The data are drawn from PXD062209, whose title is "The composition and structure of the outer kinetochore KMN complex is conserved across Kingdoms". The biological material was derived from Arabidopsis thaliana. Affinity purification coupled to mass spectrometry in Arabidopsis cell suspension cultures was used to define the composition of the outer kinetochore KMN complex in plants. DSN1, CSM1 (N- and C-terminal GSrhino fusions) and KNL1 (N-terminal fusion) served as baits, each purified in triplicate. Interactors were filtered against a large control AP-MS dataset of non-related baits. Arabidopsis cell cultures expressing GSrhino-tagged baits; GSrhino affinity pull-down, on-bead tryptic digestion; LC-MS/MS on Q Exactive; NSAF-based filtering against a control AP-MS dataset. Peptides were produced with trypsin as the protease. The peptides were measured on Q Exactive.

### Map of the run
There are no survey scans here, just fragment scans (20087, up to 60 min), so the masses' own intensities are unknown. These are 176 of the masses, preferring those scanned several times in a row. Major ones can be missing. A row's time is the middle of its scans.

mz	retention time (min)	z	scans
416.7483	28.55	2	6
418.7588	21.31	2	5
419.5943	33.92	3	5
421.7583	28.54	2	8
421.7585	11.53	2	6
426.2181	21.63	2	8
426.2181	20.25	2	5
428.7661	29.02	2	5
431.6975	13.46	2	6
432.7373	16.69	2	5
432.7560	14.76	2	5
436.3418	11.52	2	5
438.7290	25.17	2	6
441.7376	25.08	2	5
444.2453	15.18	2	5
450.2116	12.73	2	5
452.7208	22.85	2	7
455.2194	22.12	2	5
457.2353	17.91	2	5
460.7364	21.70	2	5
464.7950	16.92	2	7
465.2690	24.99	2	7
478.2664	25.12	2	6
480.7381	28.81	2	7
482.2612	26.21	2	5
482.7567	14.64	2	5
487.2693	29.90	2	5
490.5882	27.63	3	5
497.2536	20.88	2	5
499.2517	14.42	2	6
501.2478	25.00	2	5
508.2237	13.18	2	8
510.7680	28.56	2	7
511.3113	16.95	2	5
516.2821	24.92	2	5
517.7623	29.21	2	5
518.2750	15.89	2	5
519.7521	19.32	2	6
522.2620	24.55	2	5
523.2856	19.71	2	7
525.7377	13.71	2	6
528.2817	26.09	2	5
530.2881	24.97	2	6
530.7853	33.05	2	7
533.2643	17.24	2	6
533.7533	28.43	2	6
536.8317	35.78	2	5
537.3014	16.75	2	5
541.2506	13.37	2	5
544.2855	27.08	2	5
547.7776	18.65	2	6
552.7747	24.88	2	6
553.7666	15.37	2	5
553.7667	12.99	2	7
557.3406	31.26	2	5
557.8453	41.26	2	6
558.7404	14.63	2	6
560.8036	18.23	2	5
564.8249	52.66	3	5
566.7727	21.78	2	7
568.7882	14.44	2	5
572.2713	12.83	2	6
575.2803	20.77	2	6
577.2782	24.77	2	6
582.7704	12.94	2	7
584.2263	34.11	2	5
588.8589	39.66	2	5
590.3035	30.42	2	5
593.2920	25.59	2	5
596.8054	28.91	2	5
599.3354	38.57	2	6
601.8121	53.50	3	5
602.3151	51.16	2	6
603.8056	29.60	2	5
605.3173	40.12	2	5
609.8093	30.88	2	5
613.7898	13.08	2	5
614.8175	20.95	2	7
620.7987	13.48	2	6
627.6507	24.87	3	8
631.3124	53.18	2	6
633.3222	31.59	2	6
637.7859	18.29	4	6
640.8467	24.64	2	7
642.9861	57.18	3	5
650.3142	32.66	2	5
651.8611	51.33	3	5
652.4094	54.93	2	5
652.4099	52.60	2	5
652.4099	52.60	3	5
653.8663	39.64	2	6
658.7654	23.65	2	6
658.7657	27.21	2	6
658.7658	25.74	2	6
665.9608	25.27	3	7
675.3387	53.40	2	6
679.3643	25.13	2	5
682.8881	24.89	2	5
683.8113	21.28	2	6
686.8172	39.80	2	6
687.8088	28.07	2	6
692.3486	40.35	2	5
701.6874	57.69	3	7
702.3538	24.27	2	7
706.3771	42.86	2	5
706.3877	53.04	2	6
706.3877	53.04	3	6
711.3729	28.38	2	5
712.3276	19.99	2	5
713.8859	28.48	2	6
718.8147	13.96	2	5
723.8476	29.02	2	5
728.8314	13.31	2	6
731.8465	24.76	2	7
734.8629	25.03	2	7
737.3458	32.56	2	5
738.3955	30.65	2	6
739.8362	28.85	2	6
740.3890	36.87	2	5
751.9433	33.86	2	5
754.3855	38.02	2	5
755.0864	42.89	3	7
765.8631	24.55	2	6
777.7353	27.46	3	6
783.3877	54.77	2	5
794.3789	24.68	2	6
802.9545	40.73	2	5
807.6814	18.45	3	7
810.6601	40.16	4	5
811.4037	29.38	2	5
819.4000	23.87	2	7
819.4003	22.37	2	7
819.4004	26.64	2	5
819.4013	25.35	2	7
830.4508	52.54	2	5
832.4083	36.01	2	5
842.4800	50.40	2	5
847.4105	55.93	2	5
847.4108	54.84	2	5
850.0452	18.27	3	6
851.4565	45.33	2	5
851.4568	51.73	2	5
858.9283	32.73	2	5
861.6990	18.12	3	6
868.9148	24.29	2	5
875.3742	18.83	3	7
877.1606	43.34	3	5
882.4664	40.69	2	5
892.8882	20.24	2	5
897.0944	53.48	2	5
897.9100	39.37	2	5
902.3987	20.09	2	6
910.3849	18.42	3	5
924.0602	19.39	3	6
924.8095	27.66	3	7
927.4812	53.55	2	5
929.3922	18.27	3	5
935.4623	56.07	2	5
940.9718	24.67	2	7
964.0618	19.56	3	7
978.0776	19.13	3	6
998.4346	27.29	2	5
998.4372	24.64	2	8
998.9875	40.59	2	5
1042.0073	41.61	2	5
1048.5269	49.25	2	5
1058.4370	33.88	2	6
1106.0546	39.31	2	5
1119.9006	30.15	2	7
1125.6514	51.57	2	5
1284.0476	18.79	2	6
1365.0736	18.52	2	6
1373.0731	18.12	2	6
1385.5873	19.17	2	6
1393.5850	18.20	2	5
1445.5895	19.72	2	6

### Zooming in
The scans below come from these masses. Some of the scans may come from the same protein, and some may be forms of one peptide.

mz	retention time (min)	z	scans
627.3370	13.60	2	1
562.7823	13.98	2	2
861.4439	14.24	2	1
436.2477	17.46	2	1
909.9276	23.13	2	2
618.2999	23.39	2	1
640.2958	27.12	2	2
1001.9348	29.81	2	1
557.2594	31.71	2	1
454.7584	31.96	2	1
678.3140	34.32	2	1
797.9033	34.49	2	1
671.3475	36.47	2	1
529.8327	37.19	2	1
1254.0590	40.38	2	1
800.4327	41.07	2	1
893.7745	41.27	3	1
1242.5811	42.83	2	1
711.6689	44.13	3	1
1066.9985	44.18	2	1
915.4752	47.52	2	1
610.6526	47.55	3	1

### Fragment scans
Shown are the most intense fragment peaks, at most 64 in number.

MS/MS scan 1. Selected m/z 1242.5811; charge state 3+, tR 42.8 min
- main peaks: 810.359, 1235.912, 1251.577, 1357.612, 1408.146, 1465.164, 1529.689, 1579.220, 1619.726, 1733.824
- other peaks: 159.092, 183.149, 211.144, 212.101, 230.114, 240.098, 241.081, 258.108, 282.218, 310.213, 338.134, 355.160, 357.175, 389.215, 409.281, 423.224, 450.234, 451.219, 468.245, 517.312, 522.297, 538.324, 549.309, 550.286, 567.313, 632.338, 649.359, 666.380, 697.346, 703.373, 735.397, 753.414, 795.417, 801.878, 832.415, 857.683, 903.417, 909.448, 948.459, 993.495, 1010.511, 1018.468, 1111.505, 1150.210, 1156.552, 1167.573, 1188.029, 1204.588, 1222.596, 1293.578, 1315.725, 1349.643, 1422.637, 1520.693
Peak labels:
| m/z | ion |
|---|---|
| 389.215 | y(3) |
| 517.312 | y(4) |
| 632.338 | y(5) |
| 703.373 | y(6) |
| 832.415 | y(7) |
| 1619.726 | y(14) |
| 810.359 | y(14)^2 |
| 903.417 | y(15)^2 |
| 1251.577 | y(22)^2 |
| 1357.612 | y(24)^2 |
| 1408.146 | y(25)^2 |
| 1465.164 | y(26)^2 |
| 1529.689 | y(27)^2 |
| 1579.220 | y(28)^2 |
| 1733.824 | y(31)^2 |
| 258.108 | b(2) |
| 355.160 | b(3) |
| 468.245 | b(4) |
| 567.313 | b(5) |
| 666.380 | b(6) |
| 795.417 | b(7) |
| 1010.511 | b(9) |
| 1222.596 | b(11) |
| 1520.693 | y(27)-H2O^2 |
| 240.098 | b(2)-H2O |
| 241.081 | b(2)-NH3 |
| 338.134 | b(3)-NH3 |
| 450.234 | b(4)-H2O |
| 451.219 | b(4)-NH3 |
| 549.309 | b(5)-H2O |
| 550.286 | b(5)-NH3 |
| 649.359 | b(6)-NH3 |
| 993.495 | b(9)-NH3 |
| 1204.588 | b(11)-H2O |
| 230.114 | a(2) |
| 1235.912 | p-H2O^3 |
| 183.149 | internal-PL-CO |
| 211.144 | internal-PL |
| 310.213 | internal-PLV |
| 409.281 | internal-PLVV |
| 423.224 | internal-PDPL |
| 538.324 | internal-PLVVE |
| 159.092 | imm W |
Candidates:
  QEPLVVENTPDPLAGEQTWPTEEEMAEADKNQK picked at isotope +2 99%
Source protein: Bms1-type G domain-containing protein (AN1_LOCUS3667, A0A654EGI8)

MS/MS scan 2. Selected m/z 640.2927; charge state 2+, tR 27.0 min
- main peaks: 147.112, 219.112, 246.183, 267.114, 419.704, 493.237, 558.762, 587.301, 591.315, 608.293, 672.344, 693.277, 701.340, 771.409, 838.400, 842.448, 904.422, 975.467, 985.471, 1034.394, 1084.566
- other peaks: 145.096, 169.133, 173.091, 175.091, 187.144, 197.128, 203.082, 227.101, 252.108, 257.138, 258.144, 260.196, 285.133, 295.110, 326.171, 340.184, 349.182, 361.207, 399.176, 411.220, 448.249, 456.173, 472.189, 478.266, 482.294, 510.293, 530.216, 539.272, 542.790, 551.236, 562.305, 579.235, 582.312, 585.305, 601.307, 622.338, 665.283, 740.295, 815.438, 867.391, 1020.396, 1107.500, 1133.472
Peak labels:
| m/z | ion |
|---|---|
| 147.112 | y(1) |
| 246.183 | y(2) |
| 361.207 | y(3) |
| 587.301 | y(5) |
| 701.340 | y(6) |
| 838.400 | y(7) |
| 419.704 | y(7)^2 |
| 985.471 | y(8) |
| 493.237 | y(8)^2 |
| 558.762 | y(9)^2 |
| 295.110 | b(2) |
| 579.235 | b(4) |
| 693.277 | b(5) |
| 1034.394 | b(8) |
| 1133.472 | b(9) |
| 267.114 | a(2) |
| 665.283 | a(5) |
| 227.101 | internal-PE |
| 252.108 | internal-HN |
| 257.138 | internal-FH-CO |
| 285.133 | internal-FH |
| 399.176 | internal-FHN |
| 456.173 | internal-NPED |
| 530.216 | internal-MFHN |
Candidates:
  YMFHNPEDVK 99%
Source protein: Bms1-type G domain-containing protein (AN1_LOCUS3667, A0A654EGI8)
Another precursor seems to contribute: VPEIAVSHVSSR [z=2] - b(2) 197.128, b(3) 326.171, y(3) 349.182, y(4) 448.249, b(5) 510.293, y(5) 585.305, y(6) 672.344, y(7) 771.409, y(8) 842.448, y(10) 1084.566

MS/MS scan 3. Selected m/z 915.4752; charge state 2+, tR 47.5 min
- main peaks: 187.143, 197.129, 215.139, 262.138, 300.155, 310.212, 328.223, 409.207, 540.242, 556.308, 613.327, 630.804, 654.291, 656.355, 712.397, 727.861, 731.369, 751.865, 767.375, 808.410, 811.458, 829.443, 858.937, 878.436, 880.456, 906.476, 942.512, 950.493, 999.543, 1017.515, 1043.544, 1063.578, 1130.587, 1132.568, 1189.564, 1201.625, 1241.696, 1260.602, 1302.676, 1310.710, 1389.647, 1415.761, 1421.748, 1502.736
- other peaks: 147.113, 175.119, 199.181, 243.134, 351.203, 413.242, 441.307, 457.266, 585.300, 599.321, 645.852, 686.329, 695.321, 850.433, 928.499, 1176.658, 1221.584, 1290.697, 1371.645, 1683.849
Peak labels:
| m/z | ion |
|---|---|
| 147.113 | y(1) |
| 262.138 | y(2) |
| 409.207 | y(3) |
| 540.242 | y(4) |
| 654.291 | y(5) |
| 767.375 | y(6) |
| 880.456 | y(7) |
| 1017.515 | y(8) |
| 1189.564 | y(10) |
| 1260.602 | y(11) |
| 630.804 | y(11)^2 |
| 1389.647 | y(12) |
| 695.321 | y(12)^2 |
| 1502.736 | y(13) |
| 751.865 | y(13)^2 |
| 808.410 | y(14)^2 |
| 858.937 | y(15)^2 |
| 215.139 | b(2) |
| 328.223 | b(3) |
| 441.307 | b(4) |
| 950.493 | b(9) |
| 1063.578 | b(10) |
| 1176.658 | b(11) |
| 1290.697 | b(12) |
| 645.852 | b(12)^2 |
| 1421.748 | b(13) |
| 1683.849 | b(15) |
| 1371.645 | y(12)-H2O |
| 686.329 | y(12)-H2O^2 |
| 197.129 | b(2)-H2O |
| 310.212 | b(3)-H2O |
| 187.143 | a(2) |
| 906.476 | p-H2O^2 |
| 243.134 | internal-LE |
| 457.266 | internal-TLLE |
Candidates:
  ITLLEAGDHILNMFDK 99%
Source protein: External alternative NAD(P)H-ubiquinone oxidoreductase B4, mitochondrial (NDB4, Q9SKT7)

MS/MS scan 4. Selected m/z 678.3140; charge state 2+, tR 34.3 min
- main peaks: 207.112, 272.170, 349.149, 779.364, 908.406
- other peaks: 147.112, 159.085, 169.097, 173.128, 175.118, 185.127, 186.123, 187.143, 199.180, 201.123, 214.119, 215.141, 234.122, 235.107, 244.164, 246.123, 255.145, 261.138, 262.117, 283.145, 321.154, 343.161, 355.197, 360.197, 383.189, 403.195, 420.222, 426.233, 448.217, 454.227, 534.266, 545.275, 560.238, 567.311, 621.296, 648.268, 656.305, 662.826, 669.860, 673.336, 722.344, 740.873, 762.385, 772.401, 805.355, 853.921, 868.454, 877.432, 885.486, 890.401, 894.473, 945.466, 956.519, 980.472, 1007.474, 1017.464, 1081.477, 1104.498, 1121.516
Peak labels:
| m/z | ion |
|---|---|
| 175.118 | y(1) |
| 272.170 | y(2) |
| 534.266 | y(4) |
| 621.296 | y(5) |
| 722.344 | y(6) |
| 779.364 | y(7) |
| 908.406 | y(8) |
| 1007.474 | y(9) |
| 1121.516 | y(10) |
| 235.107 | b(2) |
| 349.149 | b(3) |
| 448.217 | b(4) |
| 255.145 | y(2)-NH3 |
| 890.401 | y(8)-H2O |
| 1104.498 | y(10)-NH3 |
| 560.238 | b(5)-NH3 |
| 207.112 | a(2) |
| 321.154 | a(3) |
| 420.222 | a(4) |
| 186.123 | internal-NV-CO |
| 214.119 | internal-NV |
| 234.122 | internal-FN-CO |
| 262.117 | internal-FN |
| 343.161 | internal-NVE |
Candidates:
  SFNVEGTSFDPR 99%
Source protein: P-type Ca(2+) transporter (AT9943_LOCUS620, A0A5S9T5N1) (or a close relative)

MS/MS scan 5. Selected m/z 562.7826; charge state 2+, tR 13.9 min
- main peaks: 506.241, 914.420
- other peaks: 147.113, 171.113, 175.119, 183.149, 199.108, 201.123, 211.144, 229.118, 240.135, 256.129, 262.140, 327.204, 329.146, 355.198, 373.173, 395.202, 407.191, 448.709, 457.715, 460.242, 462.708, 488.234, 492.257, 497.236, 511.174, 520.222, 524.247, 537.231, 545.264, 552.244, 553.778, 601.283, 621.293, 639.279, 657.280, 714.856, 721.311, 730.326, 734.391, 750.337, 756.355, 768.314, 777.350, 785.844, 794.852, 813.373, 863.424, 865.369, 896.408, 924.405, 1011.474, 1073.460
Peak labels:
| m/z | ion |
|---|---|
| 147.113 | y(1) |
| 262.140 | y(2) |
| 520.222 | y(4) |
| 657.280 | y(5) |
| 329.146 | y(5)^2 |
| 756.355 | y(6) |
| 813.373 | y(7) |
| 407.191 | y(7)^2 |
| 914.420 | y(8) |
| 457.715 | y(8)^2 |
| 1011.474 | y(9) |
| 506.241 | y(9)^2 |
| 211.144 | b(2) |
| 863.424 | b(8) |
| 373.173 | y(3)-H2O |
| 639.279 | y(5)-H2O |
| 896.408 | y(8)-H2O |
| 448.709 | y(8)-H2O^2 |
| 497.236 | y(9)-H2O^2 |
| 183.149 | a(2) |
| 553.778 | p-H2O^2 |
| 171.113 | internal-PT-CO |
| 199.108 | internal-PT |
| 256.129 | internal-PTG |
| 355.198 | internal-PTGV |
| 395.202 | internal-TGVH |
| 492.257 | internal-PTGVH |
| 511.174 | internal-HEED |
Candidates:
  IPTGVHEEDK 99%
Source protein: FAM10 family protein At4g22670 (At4g22670, Q93YR3)

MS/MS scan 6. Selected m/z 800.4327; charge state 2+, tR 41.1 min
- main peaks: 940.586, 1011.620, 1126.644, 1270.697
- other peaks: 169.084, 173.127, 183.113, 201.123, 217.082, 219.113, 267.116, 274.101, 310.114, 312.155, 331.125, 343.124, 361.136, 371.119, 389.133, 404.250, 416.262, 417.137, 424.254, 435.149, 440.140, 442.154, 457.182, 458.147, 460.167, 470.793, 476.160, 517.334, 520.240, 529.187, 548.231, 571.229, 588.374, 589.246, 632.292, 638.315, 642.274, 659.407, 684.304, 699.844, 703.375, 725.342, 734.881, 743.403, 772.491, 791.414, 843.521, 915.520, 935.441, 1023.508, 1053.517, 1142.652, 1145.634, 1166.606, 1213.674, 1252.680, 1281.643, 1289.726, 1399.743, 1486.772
Peak labels:
| m/z | ion |
|---|---|
| 404.250 | y(4) |
| 517.334 | y(5) |
| 588.374 | y(6) |
| 659.407 | y(7) |
| 772.491 | y(8) |
| 843.521 | y(9) |
| 940.586 | y(10) |
| 470.793 | y(10)^2 |
| 1011.620 | y(11) |
| 1126.644 | y(12) |
| 1213.674 | y(13) |
| 1270.697 | y(14) |
| 1399.743 | y(15) |
| 1486.772 | y(16) |
| 201.123 | b(2) |
| 589.246 | b(6) |
| 1252.680 | y(14)-H2O |
| 734.881 | y(16)-H2O^2 |
| 183.113 | b(2)-H2O |
| 312.155 | b(3)-H2O |
| 571.229 | b(6)-H2O |
| 642.274 | b(7)-H2O |
| 173.127 | a(2) |
| 217.082 | internal-SE |
| 274.101 | internal-SEG |
| 331.125 | internal-GSDA |
| 361.136 | internal-SEGS |
| 389.133 | internal-EGSD |
| 424.254 | internal-PAIAA |
Candidates:
  ISEGSDAPAIAALGSLK 99%
Source protein: Bms1-type G domain-containing protein (AN1_LOCUS3667, A0A654EGI8)

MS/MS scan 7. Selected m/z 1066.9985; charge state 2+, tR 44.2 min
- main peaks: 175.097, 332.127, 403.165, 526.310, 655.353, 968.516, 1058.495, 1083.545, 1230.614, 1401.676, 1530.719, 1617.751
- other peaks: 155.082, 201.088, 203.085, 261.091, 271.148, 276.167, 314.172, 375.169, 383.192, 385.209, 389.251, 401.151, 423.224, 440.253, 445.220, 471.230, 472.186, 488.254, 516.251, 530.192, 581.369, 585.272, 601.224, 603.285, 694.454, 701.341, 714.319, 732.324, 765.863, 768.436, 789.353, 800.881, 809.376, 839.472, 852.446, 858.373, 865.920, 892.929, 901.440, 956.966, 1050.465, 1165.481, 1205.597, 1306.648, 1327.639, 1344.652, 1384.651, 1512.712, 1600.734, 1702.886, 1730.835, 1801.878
Peak labels:
| m/z | ion |
|---|---|
| 276.167 | y(2) |
| 389.251 | y(3) |
| 526.310 | y(4) |
| 655.353 | y(5) |
| 768.436 | y(6) |
| 839.472 | y(7) |
| 968.516 | y(8) |
| 1083.545 | y(9) |
| 1230.614 | y(10) |
| 1344.652 | y(11) |
| 1401.676 | y(12) |
| 701.341 | y(12)^2 |
| 1530.719 | y(13) |
| 765.863 | y(13)^2 |
| 1617.751 | y(14) |
| 809.376 | y(14)^2 |
| 1730.835 | y(15) |
| 865.920 | y(15)^2 |
| 1801.878 | y(16) |
| 901.440 | y(16)^2 |
| 203.085 | b(2) |
| 332.127 | b(3) |
| 403.165 | b(4) |
| 516.251 | b(5) |
| 603.285 | b(6) |
| 732.324 | b(7) |
| 789.353 | b(8) |
| 1050.465 | b(10) |
| 1165.481 | b(11) |
| 1327.639 | y(11)-NH3 |
| 1384.651 | y(12)-NH3 |
| 1512.712 | y(13)-H2O |
| 1600.734 | y(14)-NH3 |
| 892.929 | y(16)-NH3^2 |
| 585.272 | b(6)-H2O |
| 714.319 | b(7)-H2O |
| 375.169 | a(4) |
| 488.254 | a(5) |
| 1058.495 | p-NH3^2 |
| 201.088 | internal-EA |
| 261.091 | internal-ME |
| 314.172 | internal-EAL |
Candidates:
  AMEALSEGNFDEAIEHLTR 99%
Source protein: FAM10 family protein At4g22670 (At4g22670, Q93YR3)

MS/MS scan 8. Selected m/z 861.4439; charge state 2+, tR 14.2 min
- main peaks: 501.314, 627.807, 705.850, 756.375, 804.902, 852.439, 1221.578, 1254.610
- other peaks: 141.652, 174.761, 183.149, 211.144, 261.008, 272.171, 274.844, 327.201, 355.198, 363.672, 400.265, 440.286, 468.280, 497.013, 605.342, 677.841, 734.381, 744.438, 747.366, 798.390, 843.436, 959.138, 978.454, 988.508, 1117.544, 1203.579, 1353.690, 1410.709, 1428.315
Relative to scan 5, this peptide measures about 597.32 Da heavier. The peaks in common include scan 5's b(2). Shifted by that mass, divided by the ion's charge: scan 5's y(1) to 744.438 (y(6) here), y(4) to 1117.544 (y(9) here), y(5) to 1254.610 (y(10) here), y(5)^2 to 627.807 (y(10)^2 here), y(6) to 1353.690 (y(11) here).
Peak labels:
| m/z | ion |
|---|---|
| 272.171 | y(2) |
| 400.265 | y(3) |
| 501.314 | y(4) |
| 744.438 | y(6) |
| 988.508 | y(8) |
| 1117.544 | y(9) |
| 1254.610 | y(10) |
| 627.807 | y(10)^2 |
| 1353.690 | y(11) |
| 1410.709 | y(12) |
| 705.850 | y(12)^2 |
| 756.375 | y(13)^2 |
| 804.902 | y(14)^2 |
| 211.144 | b(2) |
| 468.280 | b(5) |
| 605.342 | b(6) |
| 734.381 | b(7) |
| 978.454 | b(9) |
| 1221.578 | b(11) |
| 747.366 | y(13)-H2O^2 |
| 1203.579 | b(11)-H2O |
| 183.149 | a(2) |
| 440.286 | a(5) |
| 852.439 | p-H2O^2 |
| 327.201 | internal-TKP |
| 355.198 | internal-PTGV |
Candidates:
  IPTGVHEEDKDTKPR 99%
Source protein: FAM10 family protein At4g22670 (At4g22670, Q93YR3)

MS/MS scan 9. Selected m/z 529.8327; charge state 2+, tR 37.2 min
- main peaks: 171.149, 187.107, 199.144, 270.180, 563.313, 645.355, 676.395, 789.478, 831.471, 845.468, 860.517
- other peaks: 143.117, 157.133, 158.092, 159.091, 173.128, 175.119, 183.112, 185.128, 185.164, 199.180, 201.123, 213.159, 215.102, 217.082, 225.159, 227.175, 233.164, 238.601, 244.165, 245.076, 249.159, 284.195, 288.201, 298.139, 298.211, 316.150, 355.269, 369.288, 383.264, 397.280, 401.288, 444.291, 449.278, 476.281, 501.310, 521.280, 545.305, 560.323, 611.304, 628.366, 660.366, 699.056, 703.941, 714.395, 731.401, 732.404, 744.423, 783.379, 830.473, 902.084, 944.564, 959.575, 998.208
Peak labels:
| m/z | ion |
|---|---|
| 175.119 | y(1) |
| 288.201 | y(2) |
| 476.281 | y(4) |
| 563.313 | y(5) |
| 676.395 | y(6) |
| 789.478 | y(7) |
| 860.517 | y(8) |
| 959.575 | y(9) |
| 199.144 | b(2) |
| 270.180 | b(3) |
| 383.264 | b(4) |
| 158.092 | y(1)-NH3 |
| 545.305 | y(5)-H2O |
| 171.149 | a(2) |
| 355.269 | a(4) |
| 157.133 | internal-AL-CO |
| 173.128 | internal-IS-CO |
| 183.112 | internal-IS-H2O |
| 185.128 | internal-AL |
| 199.180 | internal-LI-CO |
| 201.123 | internal-IS |
| 227.175 | internal-LI |
| 284.195 | internal-VAL |
| 298.211 | internal-ALI |
| 397.280 | internal-VALI |
Candidates:
  VVALISSTLR 99%
Source protein: P-type Ca(2+) transporter (AT9943_LOCUS620, A0A5S9T5N1) (or a close relative)

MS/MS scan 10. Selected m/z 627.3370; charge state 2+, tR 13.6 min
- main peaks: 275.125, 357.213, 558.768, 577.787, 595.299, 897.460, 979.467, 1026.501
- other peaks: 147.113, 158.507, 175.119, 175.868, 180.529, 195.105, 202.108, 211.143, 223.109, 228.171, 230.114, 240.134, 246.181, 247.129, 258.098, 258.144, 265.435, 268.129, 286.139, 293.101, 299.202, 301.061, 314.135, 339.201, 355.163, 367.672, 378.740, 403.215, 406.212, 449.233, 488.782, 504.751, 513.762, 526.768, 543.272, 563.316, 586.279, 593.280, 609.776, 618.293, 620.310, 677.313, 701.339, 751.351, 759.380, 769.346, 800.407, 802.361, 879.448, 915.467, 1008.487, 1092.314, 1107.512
Peak labels:
| m/z | ion |
|---|---|
| 147.113 | y(1) |
| 406.212 | y(4) |
| 543.272 | y(5) |
| 701.339 | y(7) |
| 800.407 | y(8) |
| 897.460 | y(9) |
| 449.233 | y(9)^2 |
| 1026.501 | y(10) |
| 228.171 | b(2) |
| 357.213 | b(3) |
| 879.448 | y(9)-H2O |
| 1008.487 | y(10)-H2O |
| 504.751 | y(10)-H2O^2 |
| 211.143 | b(2)-NH3 |
| 339.201 | b(3)-H2O |
| 240.134 | internal-KE-H2O |
| 258.144 | internal-KE |
Candidates:
  VKEPVGTHGAMK 99%
Source protein: Bms1-type G domain-containing protein (AN1_LOCUS3667, A0A654EGI8)

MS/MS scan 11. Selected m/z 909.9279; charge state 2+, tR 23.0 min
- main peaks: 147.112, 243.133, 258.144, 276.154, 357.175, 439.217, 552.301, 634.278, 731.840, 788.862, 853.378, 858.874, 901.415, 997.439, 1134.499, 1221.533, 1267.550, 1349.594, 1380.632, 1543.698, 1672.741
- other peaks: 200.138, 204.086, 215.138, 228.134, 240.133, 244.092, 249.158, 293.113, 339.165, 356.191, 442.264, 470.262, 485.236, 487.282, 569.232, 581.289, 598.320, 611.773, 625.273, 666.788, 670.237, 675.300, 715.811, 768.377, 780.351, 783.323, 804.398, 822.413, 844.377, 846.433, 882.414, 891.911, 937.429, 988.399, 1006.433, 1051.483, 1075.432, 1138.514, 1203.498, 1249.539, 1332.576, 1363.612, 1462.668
Peak labels:
| m/z | ion |
|---|---|
| 147.112 | y(1) |
| 276.154 | y(2) |
| 439.217 | y(3) |
| 552.301 | y(4) |
| 768.377 | y(6) |
| 882.414 | y(7) |
| 997.439 | y(8) |
| 1134.499 | y(9) |
| 1221.533 | y(10) |
| 1349.594 | y(11) |
| 675.300 | y(11)^2 |
| 1462.668 | y(12) |
| 731.840 | y(12)^2 |
| 788.862 | y(13)^2 |
| 853.378 | y(14)^2 |
| 243.133 | b(2) |
| 357.175 | b(3) |
| 470.262 | b(4) |
| 598.320 | b(5) |
| 822.413 | b(7) |
| 937.429 | b(8) |
| 1051.483 | b(9) |
| 1138.514 | b(10) |
| 1267.550 | b(11) |
| 634.278 | b(11)^2 |
| 1380.632 | b(12) |
| 1543.698 | b(13) |
| 1672.741 | b(14) |
| 258.144 | y(2)-H2O |
| 1332.576 | y(11)-NH3 |
| 666.788 | y(11)-NH3^2 |
| 780.351 | y(13)-NH3^2 |
| 844.377 | y(14)-H2O^2 |
| 339.165 | b(3)-H2O |
| 581.289 | b(5)-NH3 |
| 804.398 | b(7)-H2O |
| 1249.539 | b(11)-H2O |
| 625.273 | b(11)-H2O^2 |
| 1363.612 | b(12)-NH3 |
| 215.138 | a(2) |
| 442.264 | a(4) |
| 901.415 | p-NH3^2 |
| 200.138 | internal-NL-CO |
| 228.134 | internal-NL |
| 244.092 | internal-EN |
| 293.113 | internal-YE |
| 356.191 | internal-NLQ |
| 485.236 | internal-ENLQ |
Candidates:
  IENLQSHDNSEIYEK 99%
Source protein: Importin subunit alpha-2 (IMPA2, F4JL11)

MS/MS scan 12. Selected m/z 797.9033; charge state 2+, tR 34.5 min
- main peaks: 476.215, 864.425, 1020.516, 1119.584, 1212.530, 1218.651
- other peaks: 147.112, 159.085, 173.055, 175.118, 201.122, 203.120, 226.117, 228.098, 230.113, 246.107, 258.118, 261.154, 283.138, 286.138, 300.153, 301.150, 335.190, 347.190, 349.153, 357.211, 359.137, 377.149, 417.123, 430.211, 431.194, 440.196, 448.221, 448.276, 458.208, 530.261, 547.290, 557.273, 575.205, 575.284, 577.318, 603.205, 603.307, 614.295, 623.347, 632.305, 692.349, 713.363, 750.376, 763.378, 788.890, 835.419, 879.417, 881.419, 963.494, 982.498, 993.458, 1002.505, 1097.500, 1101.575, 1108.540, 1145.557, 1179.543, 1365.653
Peak labels:
| m/z | ion |
|---|---|
| 147.112 | y(1) |
| 335.190 | y(3) |
| 448.276 | y(4) |
| 577.318 | y(5) |
| 692.349 | y(6) |
| 763.378 | y(7) |
| 864.425 | y(8) |
| 963.494 | y(9) |
| 1020.516 | y(10) |
| 1119.584 | y(11) |
| 1218.651 | y(12) |
| 246.107 | b(3) |
| 377.149 | b(4) |
| 476.215 | b(5) |
| 575.284 | b(6) |
| 632.305 | b(7) |
| 1002.505 | y(10)-H2O |
| 1101.575 | y(11)-H2O |
| 228.098 | b(3)-H2O |
| 359.137 | b(4)-H2O |
| 458.208 | b(5)-H2O |
| 557.273 | b(6)-H2O |
| 614.295 | b(7)-H2O |
| 713.363 | b(8)-H2O |
| 349.153 | a(4) |
| 448.221 | a(5) |
| 547.290 | a(6) |
| 788.890 | p-H2O^2 |
| 201.122 | internal-VT |
| 357.211 | internal-VGVT |
Candidates:
  TGSMVVGVTADEISTK 99%
Source protein: External alternative NAD(P)H-ubiquinone oxidoreductase B4, mitochondrial (NDB4, Q9SKT7)

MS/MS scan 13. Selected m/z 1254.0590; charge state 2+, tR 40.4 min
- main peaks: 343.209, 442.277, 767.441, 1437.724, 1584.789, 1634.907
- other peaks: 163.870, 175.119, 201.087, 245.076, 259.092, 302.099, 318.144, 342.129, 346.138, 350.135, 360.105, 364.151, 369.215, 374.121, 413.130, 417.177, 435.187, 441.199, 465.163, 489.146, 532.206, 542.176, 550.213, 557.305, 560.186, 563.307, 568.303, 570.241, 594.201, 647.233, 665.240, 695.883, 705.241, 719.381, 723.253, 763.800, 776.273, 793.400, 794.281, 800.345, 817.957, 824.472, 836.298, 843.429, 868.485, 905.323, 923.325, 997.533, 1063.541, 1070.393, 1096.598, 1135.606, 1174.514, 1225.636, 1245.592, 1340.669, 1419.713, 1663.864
Peak labels:
| m/z | ion |
|---|---|
| 175.119 | y(1) |
| 343.209 | y(3) |
| 442.277 | y(4) |
| 557.305 | y(5) |
| 767.441 | y(7) |
| 868.485 | y(8) |
| 997.533 | y(9) |
| 1096.598 | y(10) |
| 1225.636 | y(11) |
| 1340.669 | y(12) |
| 1437.724 | y(13) |
| 1584.789 | y(14) |
| 201.087 | b(2) |
| 364.151 | b(3) |
| 435.187 | b(4) |
| 550.213 | b(5) |
| 665.240 | b(6) |
| 794.281 | b(7) |
| 923.325 | b(8) |
| 1070.393 | b(9) |
| 1419.713 | y(13)-H2O |
| 346.138 | b(3)-H2O |
| 417.177 | b(4)-H2O |
| 532.206 | b(5)-H2O |
| 647.233 | b(6)-H2O |
| 776.273 | b(7)-H2O |
| 905.323 | b(8)-H2O |
| 245.076 | internal-DE |
| 259.092 | internal-EE |
| 302.099 | internal-ADD |
| 342.129 | internal-PDE |
| 350.135 | internal-YAD |
| 360.105 | internal-DDE |
| 374.121 | internal-DEE |
| 441.199 | internal-PDEV |
| 465.163 | internal-YADD |
| 489.146 | internal-DDEE |
| 570.241 | internal-PDEVE |
Candidates:
  EAYADDEEFPDEVETPIDVPAR 99%
Source protein: Bms1-type G domain-containing protein (AN1_LOCUS3667, A0A654EGI8)

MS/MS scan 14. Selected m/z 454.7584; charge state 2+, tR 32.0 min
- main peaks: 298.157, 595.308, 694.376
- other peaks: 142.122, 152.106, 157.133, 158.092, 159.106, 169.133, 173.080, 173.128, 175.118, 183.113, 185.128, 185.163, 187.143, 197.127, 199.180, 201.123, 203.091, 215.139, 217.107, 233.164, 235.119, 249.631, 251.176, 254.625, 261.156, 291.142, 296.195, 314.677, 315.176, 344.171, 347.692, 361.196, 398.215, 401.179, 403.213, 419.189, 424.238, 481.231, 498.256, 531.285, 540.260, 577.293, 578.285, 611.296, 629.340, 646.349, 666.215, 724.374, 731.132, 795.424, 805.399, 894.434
Peak labels:
| m/z | ion |
|---|---|
| 175.118 | y(1) |
| 361.196 | y(2) |
| 498.256 | y(3) |
| 595.308 | y(4) |
| 298.157 | y(4)^2 |
| 694.376 | y(5) |
| 347.692 | y(5)^2 |
| 795.424 | y(6) |
| 398.215 | y(6)^2 |
| 215.139 | b(2) |
| 158.092 | y(1)-NH3 |
| 344.171 | y(2)-NH3 |
| 481.231 | y(3)-NH3 |
| 577.293 | y(4)-H2O |
| 578.285 | y(4)-NH3 |
| 197.127 | b(2)-H2O |
| 296.195 | b(3)-H2O |
| 187.143 | a(2) |
| 173.128 | internal-TV-CO |
| 183.113 | internal-TV-H2O |
| 201.123 | internal-TV |
| 235.119 | internal-PH |
Candidates:
  LTVPHWR 99%
Source protein: Bms1-type G domain-containing protein (AN1_LOCUS3667, A0A654EGI8)

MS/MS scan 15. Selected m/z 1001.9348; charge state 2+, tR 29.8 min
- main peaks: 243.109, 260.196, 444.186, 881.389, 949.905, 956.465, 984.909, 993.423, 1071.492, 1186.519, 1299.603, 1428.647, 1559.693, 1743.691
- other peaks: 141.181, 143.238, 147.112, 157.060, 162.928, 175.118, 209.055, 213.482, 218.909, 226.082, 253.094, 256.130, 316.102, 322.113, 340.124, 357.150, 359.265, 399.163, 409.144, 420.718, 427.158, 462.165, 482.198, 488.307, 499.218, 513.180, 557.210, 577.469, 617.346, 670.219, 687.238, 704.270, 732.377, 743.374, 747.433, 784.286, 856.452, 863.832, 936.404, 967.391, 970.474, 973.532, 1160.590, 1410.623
Peak labels:
| m/z | ion |
|---|---|
| 147.112 | y(1) |
| 260.196 | y(2) |
| 359.265 | y(3) |
| 488.307 | y(4) |
| 617.346 | y(5) |
| 732.377 | y(6) |
| 956.465 | y(8) |
| 1071.492 | y(9) |
| 1186.519 | y(10) |
| 1299.603 | y(11) |
| 1428.647 | y(12) |
| 1559.693 | y(13) |
| 243.109 | b(2) |
| 357.150 | b(3) |
| 444.186 | b(4) |
| 704.270 | b(6) |
| 1743.691 | b(15) |
| 1410.623 | y(12)-H2O |
| 936.404 | y(16)-NH3^2 |
| 226.082 | b(2)-NH3 |
| 340.124 | b(3)-NH3 |
| 427.158 | b(4)-NH3 |
| 557.210 | b(5)-H2O |
| 687.238 | b(6)-NH3 |
| 863.832 | b(15)-NH3^2 |
| 993.423 | p-NH3^2 |
| 253.094 | internal-HD |
| 462.165 | internal-NSME |
Candidates:
  NQNSMELDDSHDEEVLK 99%
Source protein: Bms1-type G domain-containing protein (AN1_LOCUS3667, A0A654EGI8)

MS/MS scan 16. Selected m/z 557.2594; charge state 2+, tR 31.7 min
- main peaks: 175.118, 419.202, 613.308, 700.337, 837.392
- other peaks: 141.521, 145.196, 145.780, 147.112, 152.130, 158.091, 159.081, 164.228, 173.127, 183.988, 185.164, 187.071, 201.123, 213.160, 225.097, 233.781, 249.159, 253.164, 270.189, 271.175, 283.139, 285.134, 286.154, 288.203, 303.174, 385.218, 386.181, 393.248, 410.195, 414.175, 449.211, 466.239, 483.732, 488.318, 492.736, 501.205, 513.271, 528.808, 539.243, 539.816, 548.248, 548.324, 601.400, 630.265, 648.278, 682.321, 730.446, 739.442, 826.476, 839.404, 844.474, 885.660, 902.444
Peak labels:
| m/z | ion |
|---|---|
| 175.118 | y(1) |
| 303.174 | y(2) |
| 466.239 | y(3) |
| 613.308 | y(4) |
| 700.337 | y(5) |
| 837.392 | y(6) |
| 419.202 | y(6)^2 |
| 492.736 | y(7)^2 |
| 414.175 | b(3) |
| 501.205 | b(4) |
| 648.278 | b(5) |
| 158.091 | y(1)-NH3 |
| 449.211 | y(3)-NH3 |
| 682.321 | y(5)-H2O |
| 410.195 | y(6)-H2O^2 |
| 483.732 | y(7)-H2O^2 |
| 630.265 | b(5)-H2O |
| 386.181 | a(3) |
| 548.248 | p-H2O^2 |
| 225.097 | internal-HS |
| 285.134 | internal-FH |
Candidates:
  [Acetyl]-SFHSFYQR 99%
Source protein: External alternative NAD(P)H-ubiquinone oxidoreductase B4, mitochondrial (NDB4, Q9SKT7)
Another precursor seems to contribute: LRNEIISIR [z=2] - b(2) 270.189, y(2) 288.203, y(4) 488.318, y(5) 601.400, y(6) 730.446, b(6) 739.442, b(7) 826.476

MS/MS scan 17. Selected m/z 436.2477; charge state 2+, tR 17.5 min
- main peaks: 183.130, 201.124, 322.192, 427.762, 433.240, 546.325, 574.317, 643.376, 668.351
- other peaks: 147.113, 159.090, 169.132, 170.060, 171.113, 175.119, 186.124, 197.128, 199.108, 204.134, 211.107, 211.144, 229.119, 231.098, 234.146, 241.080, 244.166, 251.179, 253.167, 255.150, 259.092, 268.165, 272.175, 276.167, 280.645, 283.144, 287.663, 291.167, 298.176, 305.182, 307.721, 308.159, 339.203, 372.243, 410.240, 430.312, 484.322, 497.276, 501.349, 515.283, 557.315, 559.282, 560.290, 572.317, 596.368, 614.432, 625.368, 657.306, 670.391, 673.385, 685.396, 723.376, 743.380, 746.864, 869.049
Peak labels:
| m/z | ion |
|---|---|
| 147.113 | y(1) |
| 234.146 | y(2) |
| 305.182 | y(3) |
| 433.240 | y(5) |
| 546.325 | y(6) |
| 643.376 | y(7) |
| 322.192 | y(7)^2 |
| 229.119 | b(2) |
| 625.368 | y(7)-H2O |
| 211.107 | b(2)-H2O |
| 308.159 | b(3)-H2O |
| 201.124 | a(2) |
| 298.176 | a(3) |
| 169.132 | internal-VP-CO |
| 171.113 | internal-LG |
| 197.128 | internal-VP |
| 211.144 | internal-PL |
| 268.165 | internal-PLG |
| 339.203 | internal-PLGA |
| 410.240 | internal-PLGAA |
| 497.276 | internal-PLGAAS |
Candidates:
  EVPLGAASK 98%
Source protein: Bms1-type G domain-containing protein (AN1_LOCUS3667, A0A654EGI8)

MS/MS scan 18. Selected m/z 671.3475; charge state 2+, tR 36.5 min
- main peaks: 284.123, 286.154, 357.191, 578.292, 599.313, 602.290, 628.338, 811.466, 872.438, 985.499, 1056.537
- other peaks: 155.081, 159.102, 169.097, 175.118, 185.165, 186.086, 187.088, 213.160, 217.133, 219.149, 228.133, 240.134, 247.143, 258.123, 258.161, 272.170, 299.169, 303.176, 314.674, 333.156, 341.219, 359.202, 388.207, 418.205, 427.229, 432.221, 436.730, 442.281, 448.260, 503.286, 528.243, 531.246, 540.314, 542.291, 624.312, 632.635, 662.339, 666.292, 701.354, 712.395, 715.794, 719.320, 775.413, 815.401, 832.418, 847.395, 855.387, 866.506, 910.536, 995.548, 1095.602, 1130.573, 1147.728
Peak labels:
| m/z | ion |
|---|---|
| 175.118 | y(1) |
| 272.170 | y(2) |
| 359.202 | y(3) |
| 531.246 | y(5) |
| 602.290 | y(6) |
| 701.354 | y(7) |
| 815.401 | y(8) |
| 985.499 | y(10) |
| 1056.537 | y(11) |
| 286.154 | b(2) |
| 357.191 | b(3) |
| 855.387 | y(9)-NH3 |
| 624.312 | b(6)-NH3 |
| 258.161 | a(2) |
| 662.339 | p-H2O^2 |
| 228.133 | internal-VAG |
| 258.123 | internal-WA |
Candidates:
  VWALGNVAGDSPR 99%
Source protein: Importin subunit alpha-2 (IMPA2, F4JL11) (or a close relative)

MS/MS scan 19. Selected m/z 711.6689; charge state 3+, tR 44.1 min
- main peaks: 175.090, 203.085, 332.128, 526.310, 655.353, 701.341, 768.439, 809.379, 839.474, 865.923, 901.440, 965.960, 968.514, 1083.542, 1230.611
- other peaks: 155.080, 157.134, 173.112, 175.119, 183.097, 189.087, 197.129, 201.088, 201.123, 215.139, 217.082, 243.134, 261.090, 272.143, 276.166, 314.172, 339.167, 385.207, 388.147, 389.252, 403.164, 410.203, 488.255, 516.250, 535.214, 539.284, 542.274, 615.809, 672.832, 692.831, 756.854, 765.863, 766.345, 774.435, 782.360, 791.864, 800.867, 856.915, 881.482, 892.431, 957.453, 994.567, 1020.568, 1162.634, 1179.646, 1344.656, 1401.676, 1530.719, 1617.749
Same neutral mass as scan 7, at another charge and at about the same time. The peaks in common include scan 7's y(12), y(12)^2, y(13), y(13)^2, y(14), y(14)^2, y(15)^2 and y(16)^2.
Peak labels:
| m/z | ion |
|---|---|
| 175.119 | y(1) |
| 276.166 | y(2) |
| 389.252 | y(3) |
| 526.310 | y(4) |
| 655.353 | y(5) |
| 768.439 | y(6) |
| 839.474 | y(7) |
| 968.514 | y(8) |
| 1083.542 | y(9) |
| 542.274 | y(9)^2 |
| 1230.611 | y(10) |
| 615.809 | y(10)^2 |
| 1344.656 | y(11) |
| 672.832 | y(11)^2 |
| 1401.676 | y(12) |
| 701.341 | y(12)^2 |
| 1530.719 | y(13) |
| 765.863 | y(13)^2 |
| 1617.749 | y(14) |
| 809.379 | y(14)^2 |
| 865.923 | y(15)^2 |
| 901.440 | y(16)^2 |
| 965.960 | y(17)^2 |
| 203.085 | b(2) |
| 332.128 | b(3) |
| 403.164 | b(4) |
| 516.250 | b(5) |
| 692.831 | y(12)-NH3^2 |
| 756.854 | y(13)-H2O^2 |
| 800.867 | y(14)-NH3^2 |
| 856.915 | y(15)-H2O^2 |
| 892.431 | y(16)-H2O^2 |
| 957.453 | y(17)-NH3^2 |
| 175.090 | a(2) |
| 488.255 | a(5) |
| 189.087 | internal-SE-CO |
| 197.129 | internal-LT-H2O |
| 201.088 | internal-EA |
| 201.123 | internal-LS |
| 215.139 | internal-LT |
| 217.082 | internal-SE |
| 243.134 | internal-IE |
| 261.090 | internal-ME |
| 314.172 | internal-EAL |
| 388.147 | internal-SEGN |
Candidates:
  AMEALSEGNFDEAIEHLTR 99%
Source protein: FAM10 family protein At4g22670 (At4g22670, Q93YR3)

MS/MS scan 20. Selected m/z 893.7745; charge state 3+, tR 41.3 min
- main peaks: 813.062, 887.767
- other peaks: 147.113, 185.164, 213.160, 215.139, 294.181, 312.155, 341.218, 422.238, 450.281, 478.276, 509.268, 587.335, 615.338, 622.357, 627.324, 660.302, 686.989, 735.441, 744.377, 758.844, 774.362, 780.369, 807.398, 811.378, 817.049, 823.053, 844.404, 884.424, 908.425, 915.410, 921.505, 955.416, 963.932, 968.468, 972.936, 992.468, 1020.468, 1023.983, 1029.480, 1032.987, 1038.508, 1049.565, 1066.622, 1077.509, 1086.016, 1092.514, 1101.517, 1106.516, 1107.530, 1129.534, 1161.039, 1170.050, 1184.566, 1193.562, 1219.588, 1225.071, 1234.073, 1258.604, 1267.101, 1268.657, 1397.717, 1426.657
Peak labels: no ion series assigned
Candidates: unidentified

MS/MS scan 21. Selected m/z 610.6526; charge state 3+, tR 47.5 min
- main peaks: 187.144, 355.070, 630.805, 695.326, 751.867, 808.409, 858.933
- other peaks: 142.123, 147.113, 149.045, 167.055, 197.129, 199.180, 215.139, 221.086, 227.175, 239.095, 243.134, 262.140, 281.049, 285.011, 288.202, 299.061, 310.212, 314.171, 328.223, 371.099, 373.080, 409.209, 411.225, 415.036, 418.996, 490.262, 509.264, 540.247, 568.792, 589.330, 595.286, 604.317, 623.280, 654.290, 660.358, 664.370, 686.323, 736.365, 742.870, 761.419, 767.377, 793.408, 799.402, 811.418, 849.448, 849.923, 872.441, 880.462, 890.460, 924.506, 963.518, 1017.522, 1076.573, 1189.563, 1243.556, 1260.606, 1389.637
The same neutral mass as scan 3, at another charge and at about the same time. The peaks in common include scan 3's y(10), y(11), y(11)^2, y(12), y(12)^2, y(13)^2, y(14)^2 and y(15)^2.
Peak labels:
| m/z | ion |
|---|---|
| 147.113 | y(1) |
| 262.140 | y(2) |
| 409.209 | y(3) |
| 540.247 | y(4) |
| 654.290 | y(5) |
| 767.377 | y(6) |
| 880.462 | y(7) |
| 1017.522 | y(8) |
| 509.264 | y(8)^2 |
| 1189.563 | y(10) |
| 595.286 | y(10)^2 |
| 1260.606 | y(11) |
| 630.805 | y(11)^2 |
| 1389.637 | y(12) |
| 695.326 | y(12)^2 |
| 751.867 | y(13)^2 |
| 808.409 | y(14)^2 |
| 858.933 | y(15)^2 |
| 215.139 | b(2) |
| 328.223 | b(3) |
| 686.323 | y(12)-H2O^2 |
| 742.870 | y(13)-H2O^2 |
| 799.402 | y(14)-H2O^2 |
| 849.923 | y(15)-H2O^2 |
| 197.129 | b(2)-H2O |
| 310.212 | b(3)-H2O |
| 187.144 | a(2) |
| 199.180 | internal-LL-CO |
| 227.175 | internal-LL |
| 243.134 | internal-LE |
| 314.171 | internal-LEA |
Candidates:
  ITLLEAGDHILNMFDK 99%
Source protein: External alternative NAD(P)H-ubiquinone oxidoreductase B4, mitochondrial (NDB4, Q9SKT7)

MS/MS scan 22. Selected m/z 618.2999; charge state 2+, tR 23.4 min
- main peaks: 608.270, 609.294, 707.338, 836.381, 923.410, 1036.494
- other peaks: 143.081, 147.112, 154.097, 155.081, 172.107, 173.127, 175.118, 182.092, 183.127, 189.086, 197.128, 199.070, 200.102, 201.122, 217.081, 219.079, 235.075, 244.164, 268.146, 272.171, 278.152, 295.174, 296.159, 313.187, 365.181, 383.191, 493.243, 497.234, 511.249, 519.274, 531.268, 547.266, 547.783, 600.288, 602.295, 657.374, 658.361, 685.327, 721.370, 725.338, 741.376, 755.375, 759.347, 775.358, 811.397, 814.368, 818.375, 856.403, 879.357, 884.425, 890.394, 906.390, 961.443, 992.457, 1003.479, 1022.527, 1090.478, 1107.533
Peak labels:
| m/z | ion |
|---|---|
| 147.112 | y(1) |
| 278.152 | y(2) |
| 493.243 | y(4) |
| 608.270 | y(5) |
| 707.338 | y(6) |
| 836.381 | y(7) |
| 923.410 | y(8) |
| 1036.494 | y(9) |
| 1107.533 | y(10) |
| 200.102 | b(2) |
| 313.187 | b(3) |
| 818.375 | y(7)-H2O |
| 906.390 | y(8)-NH3 |
| 182.092 | b(2)-H2O |
| 295.174 | b(3)-H2O |
| 296.159 | b(3)-NH3 |
| 383.191 | b(4)-NH3 |
| 511.249 | b(5)-H2O |
| 725.338 | b(7)-H2O |
| 172.107 | a(2) |
| 609.294 | p-H2O^2 |
| 173.127 | internal-LS-CO |
| 189.086 | internal-SE-CO |
| 199.070 | internal-SE-H2O |
| 201.122 | internal-LS |
| 217.081 | internal-SE |
Candidates:
  QALSEVDSQMK 99%
Source protein: External alternative NAD(P)H-ubiquinone oxidoreductase B4, mitochondrial (NDB4, Q9SKT7)

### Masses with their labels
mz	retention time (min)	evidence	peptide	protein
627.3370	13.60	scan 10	VKEPVGTHGAMK	Bms1-type G domain-containing protein (A0A654EGI8)
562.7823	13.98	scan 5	IPTGVHEEDK	At4g22670
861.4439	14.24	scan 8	IPTGVHEEDKDTKPR	At4g22670
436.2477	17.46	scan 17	EVPLGAASK	Bms1-type G domain-containing protein (A0A654EGI8)
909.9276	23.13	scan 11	IENLQSHDNSEIYEK	IMPA2
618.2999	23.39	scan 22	QALSEVDSQMK	NDB4
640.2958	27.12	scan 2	YMFHNPEDVK	Bms1-type G domain-containing protein (A0A654EGI8)
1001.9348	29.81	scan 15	NQNSMELDDSHDEEVLK	Bms1-type G domain-containing protein (A0A654EGI8)
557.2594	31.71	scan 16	[Acetyl]-SFHSFYQR	NDB4
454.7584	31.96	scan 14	LTVPHWR	Bms1-type G domain-containing protein (A0A654EGI8)
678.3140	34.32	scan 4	SFNVEGTSFDPR	P-type Ca(2+) transporter (A0A5S9T5N1) (or a close relative)
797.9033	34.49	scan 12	TGSMVVGVTADEISTK	NDB4
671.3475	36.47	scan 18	VWALGNVAGDSPR	IMPA2 (or a close relative)
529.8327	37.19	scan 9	VVALISSTLR	P-type Ca(2+) transporter (A0A5S9T5N1) (or a close relative)
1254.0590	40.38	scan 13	EAYADDEEFPDEVETPIDVPAR	Bms1-type G domain-containing protein (A0A654EGI8)
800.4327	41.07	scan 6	ISEGSDAPAIAALGSLK	Bms1-type G domain-containing protein (A0A654EGI8)
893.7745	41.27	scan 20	unknown	-
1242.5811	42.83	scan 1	QEPLVVENTPDPLAGEQTWPTEEEMAEADKNQK picked at isotope +2	Bms1-type G domain-containing protein (A0A654EGI8)
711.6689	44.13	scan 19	AMEALSEGNFDEAIEHLTR	At4g22670
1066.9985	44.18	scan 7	AMEALSEGNFDEAIEHLTR	At4g22670
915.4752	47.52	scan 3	ITLLEAGDHILNMFDK	NDB4
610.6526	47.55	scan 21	ITLLEAGDHILNMFDK	NDB4

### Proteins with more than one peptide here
- Scans 1, 2, 6, 10, 13, 14, 15 and 17: 8 peptides of Bms1-type G domain-containing protein (AN1_LOCUS3667, A0A654EGI8). These scans cover residues 242-248, 317-333, 342-374, 474-495, 566-574, 677-693, 723-732 and 749-760 of its 794 residues.
- Scans 3, 12, 16, 21 and 22: 4 peptides of External alternative NAD(P)H-ubiquinone oxidoreductase B4, mitochondrial (NDB4, Q9SKT7). These scans cover residues 2-9, 266-281, 300-315 and 456-466 of its 582 residues.
- Scans 4 and 9: 2 peptides of P-type Ca(2+) transporter (AT9943_LOCUS620, A0A5S9T5N1). These scans cover residues 189-198 and 410-421 of its 1061 residues. Each could also come from a close relative.
- Scans 5, 7, 8 and 19: 3 peptides of FAM10 family protein At4g22670 (At4g22670, Q93YR3). These scans cover residues 42-56 and 130-148 of its 441 residues.
- Scans 11 and 18: 2 peptides of Importin subunit alpha-2 (IMPA2, F4JL11). These scans cover residues 184-196 and 476-490 of its 535 residues. 1 of the peptides could also come from a close relative.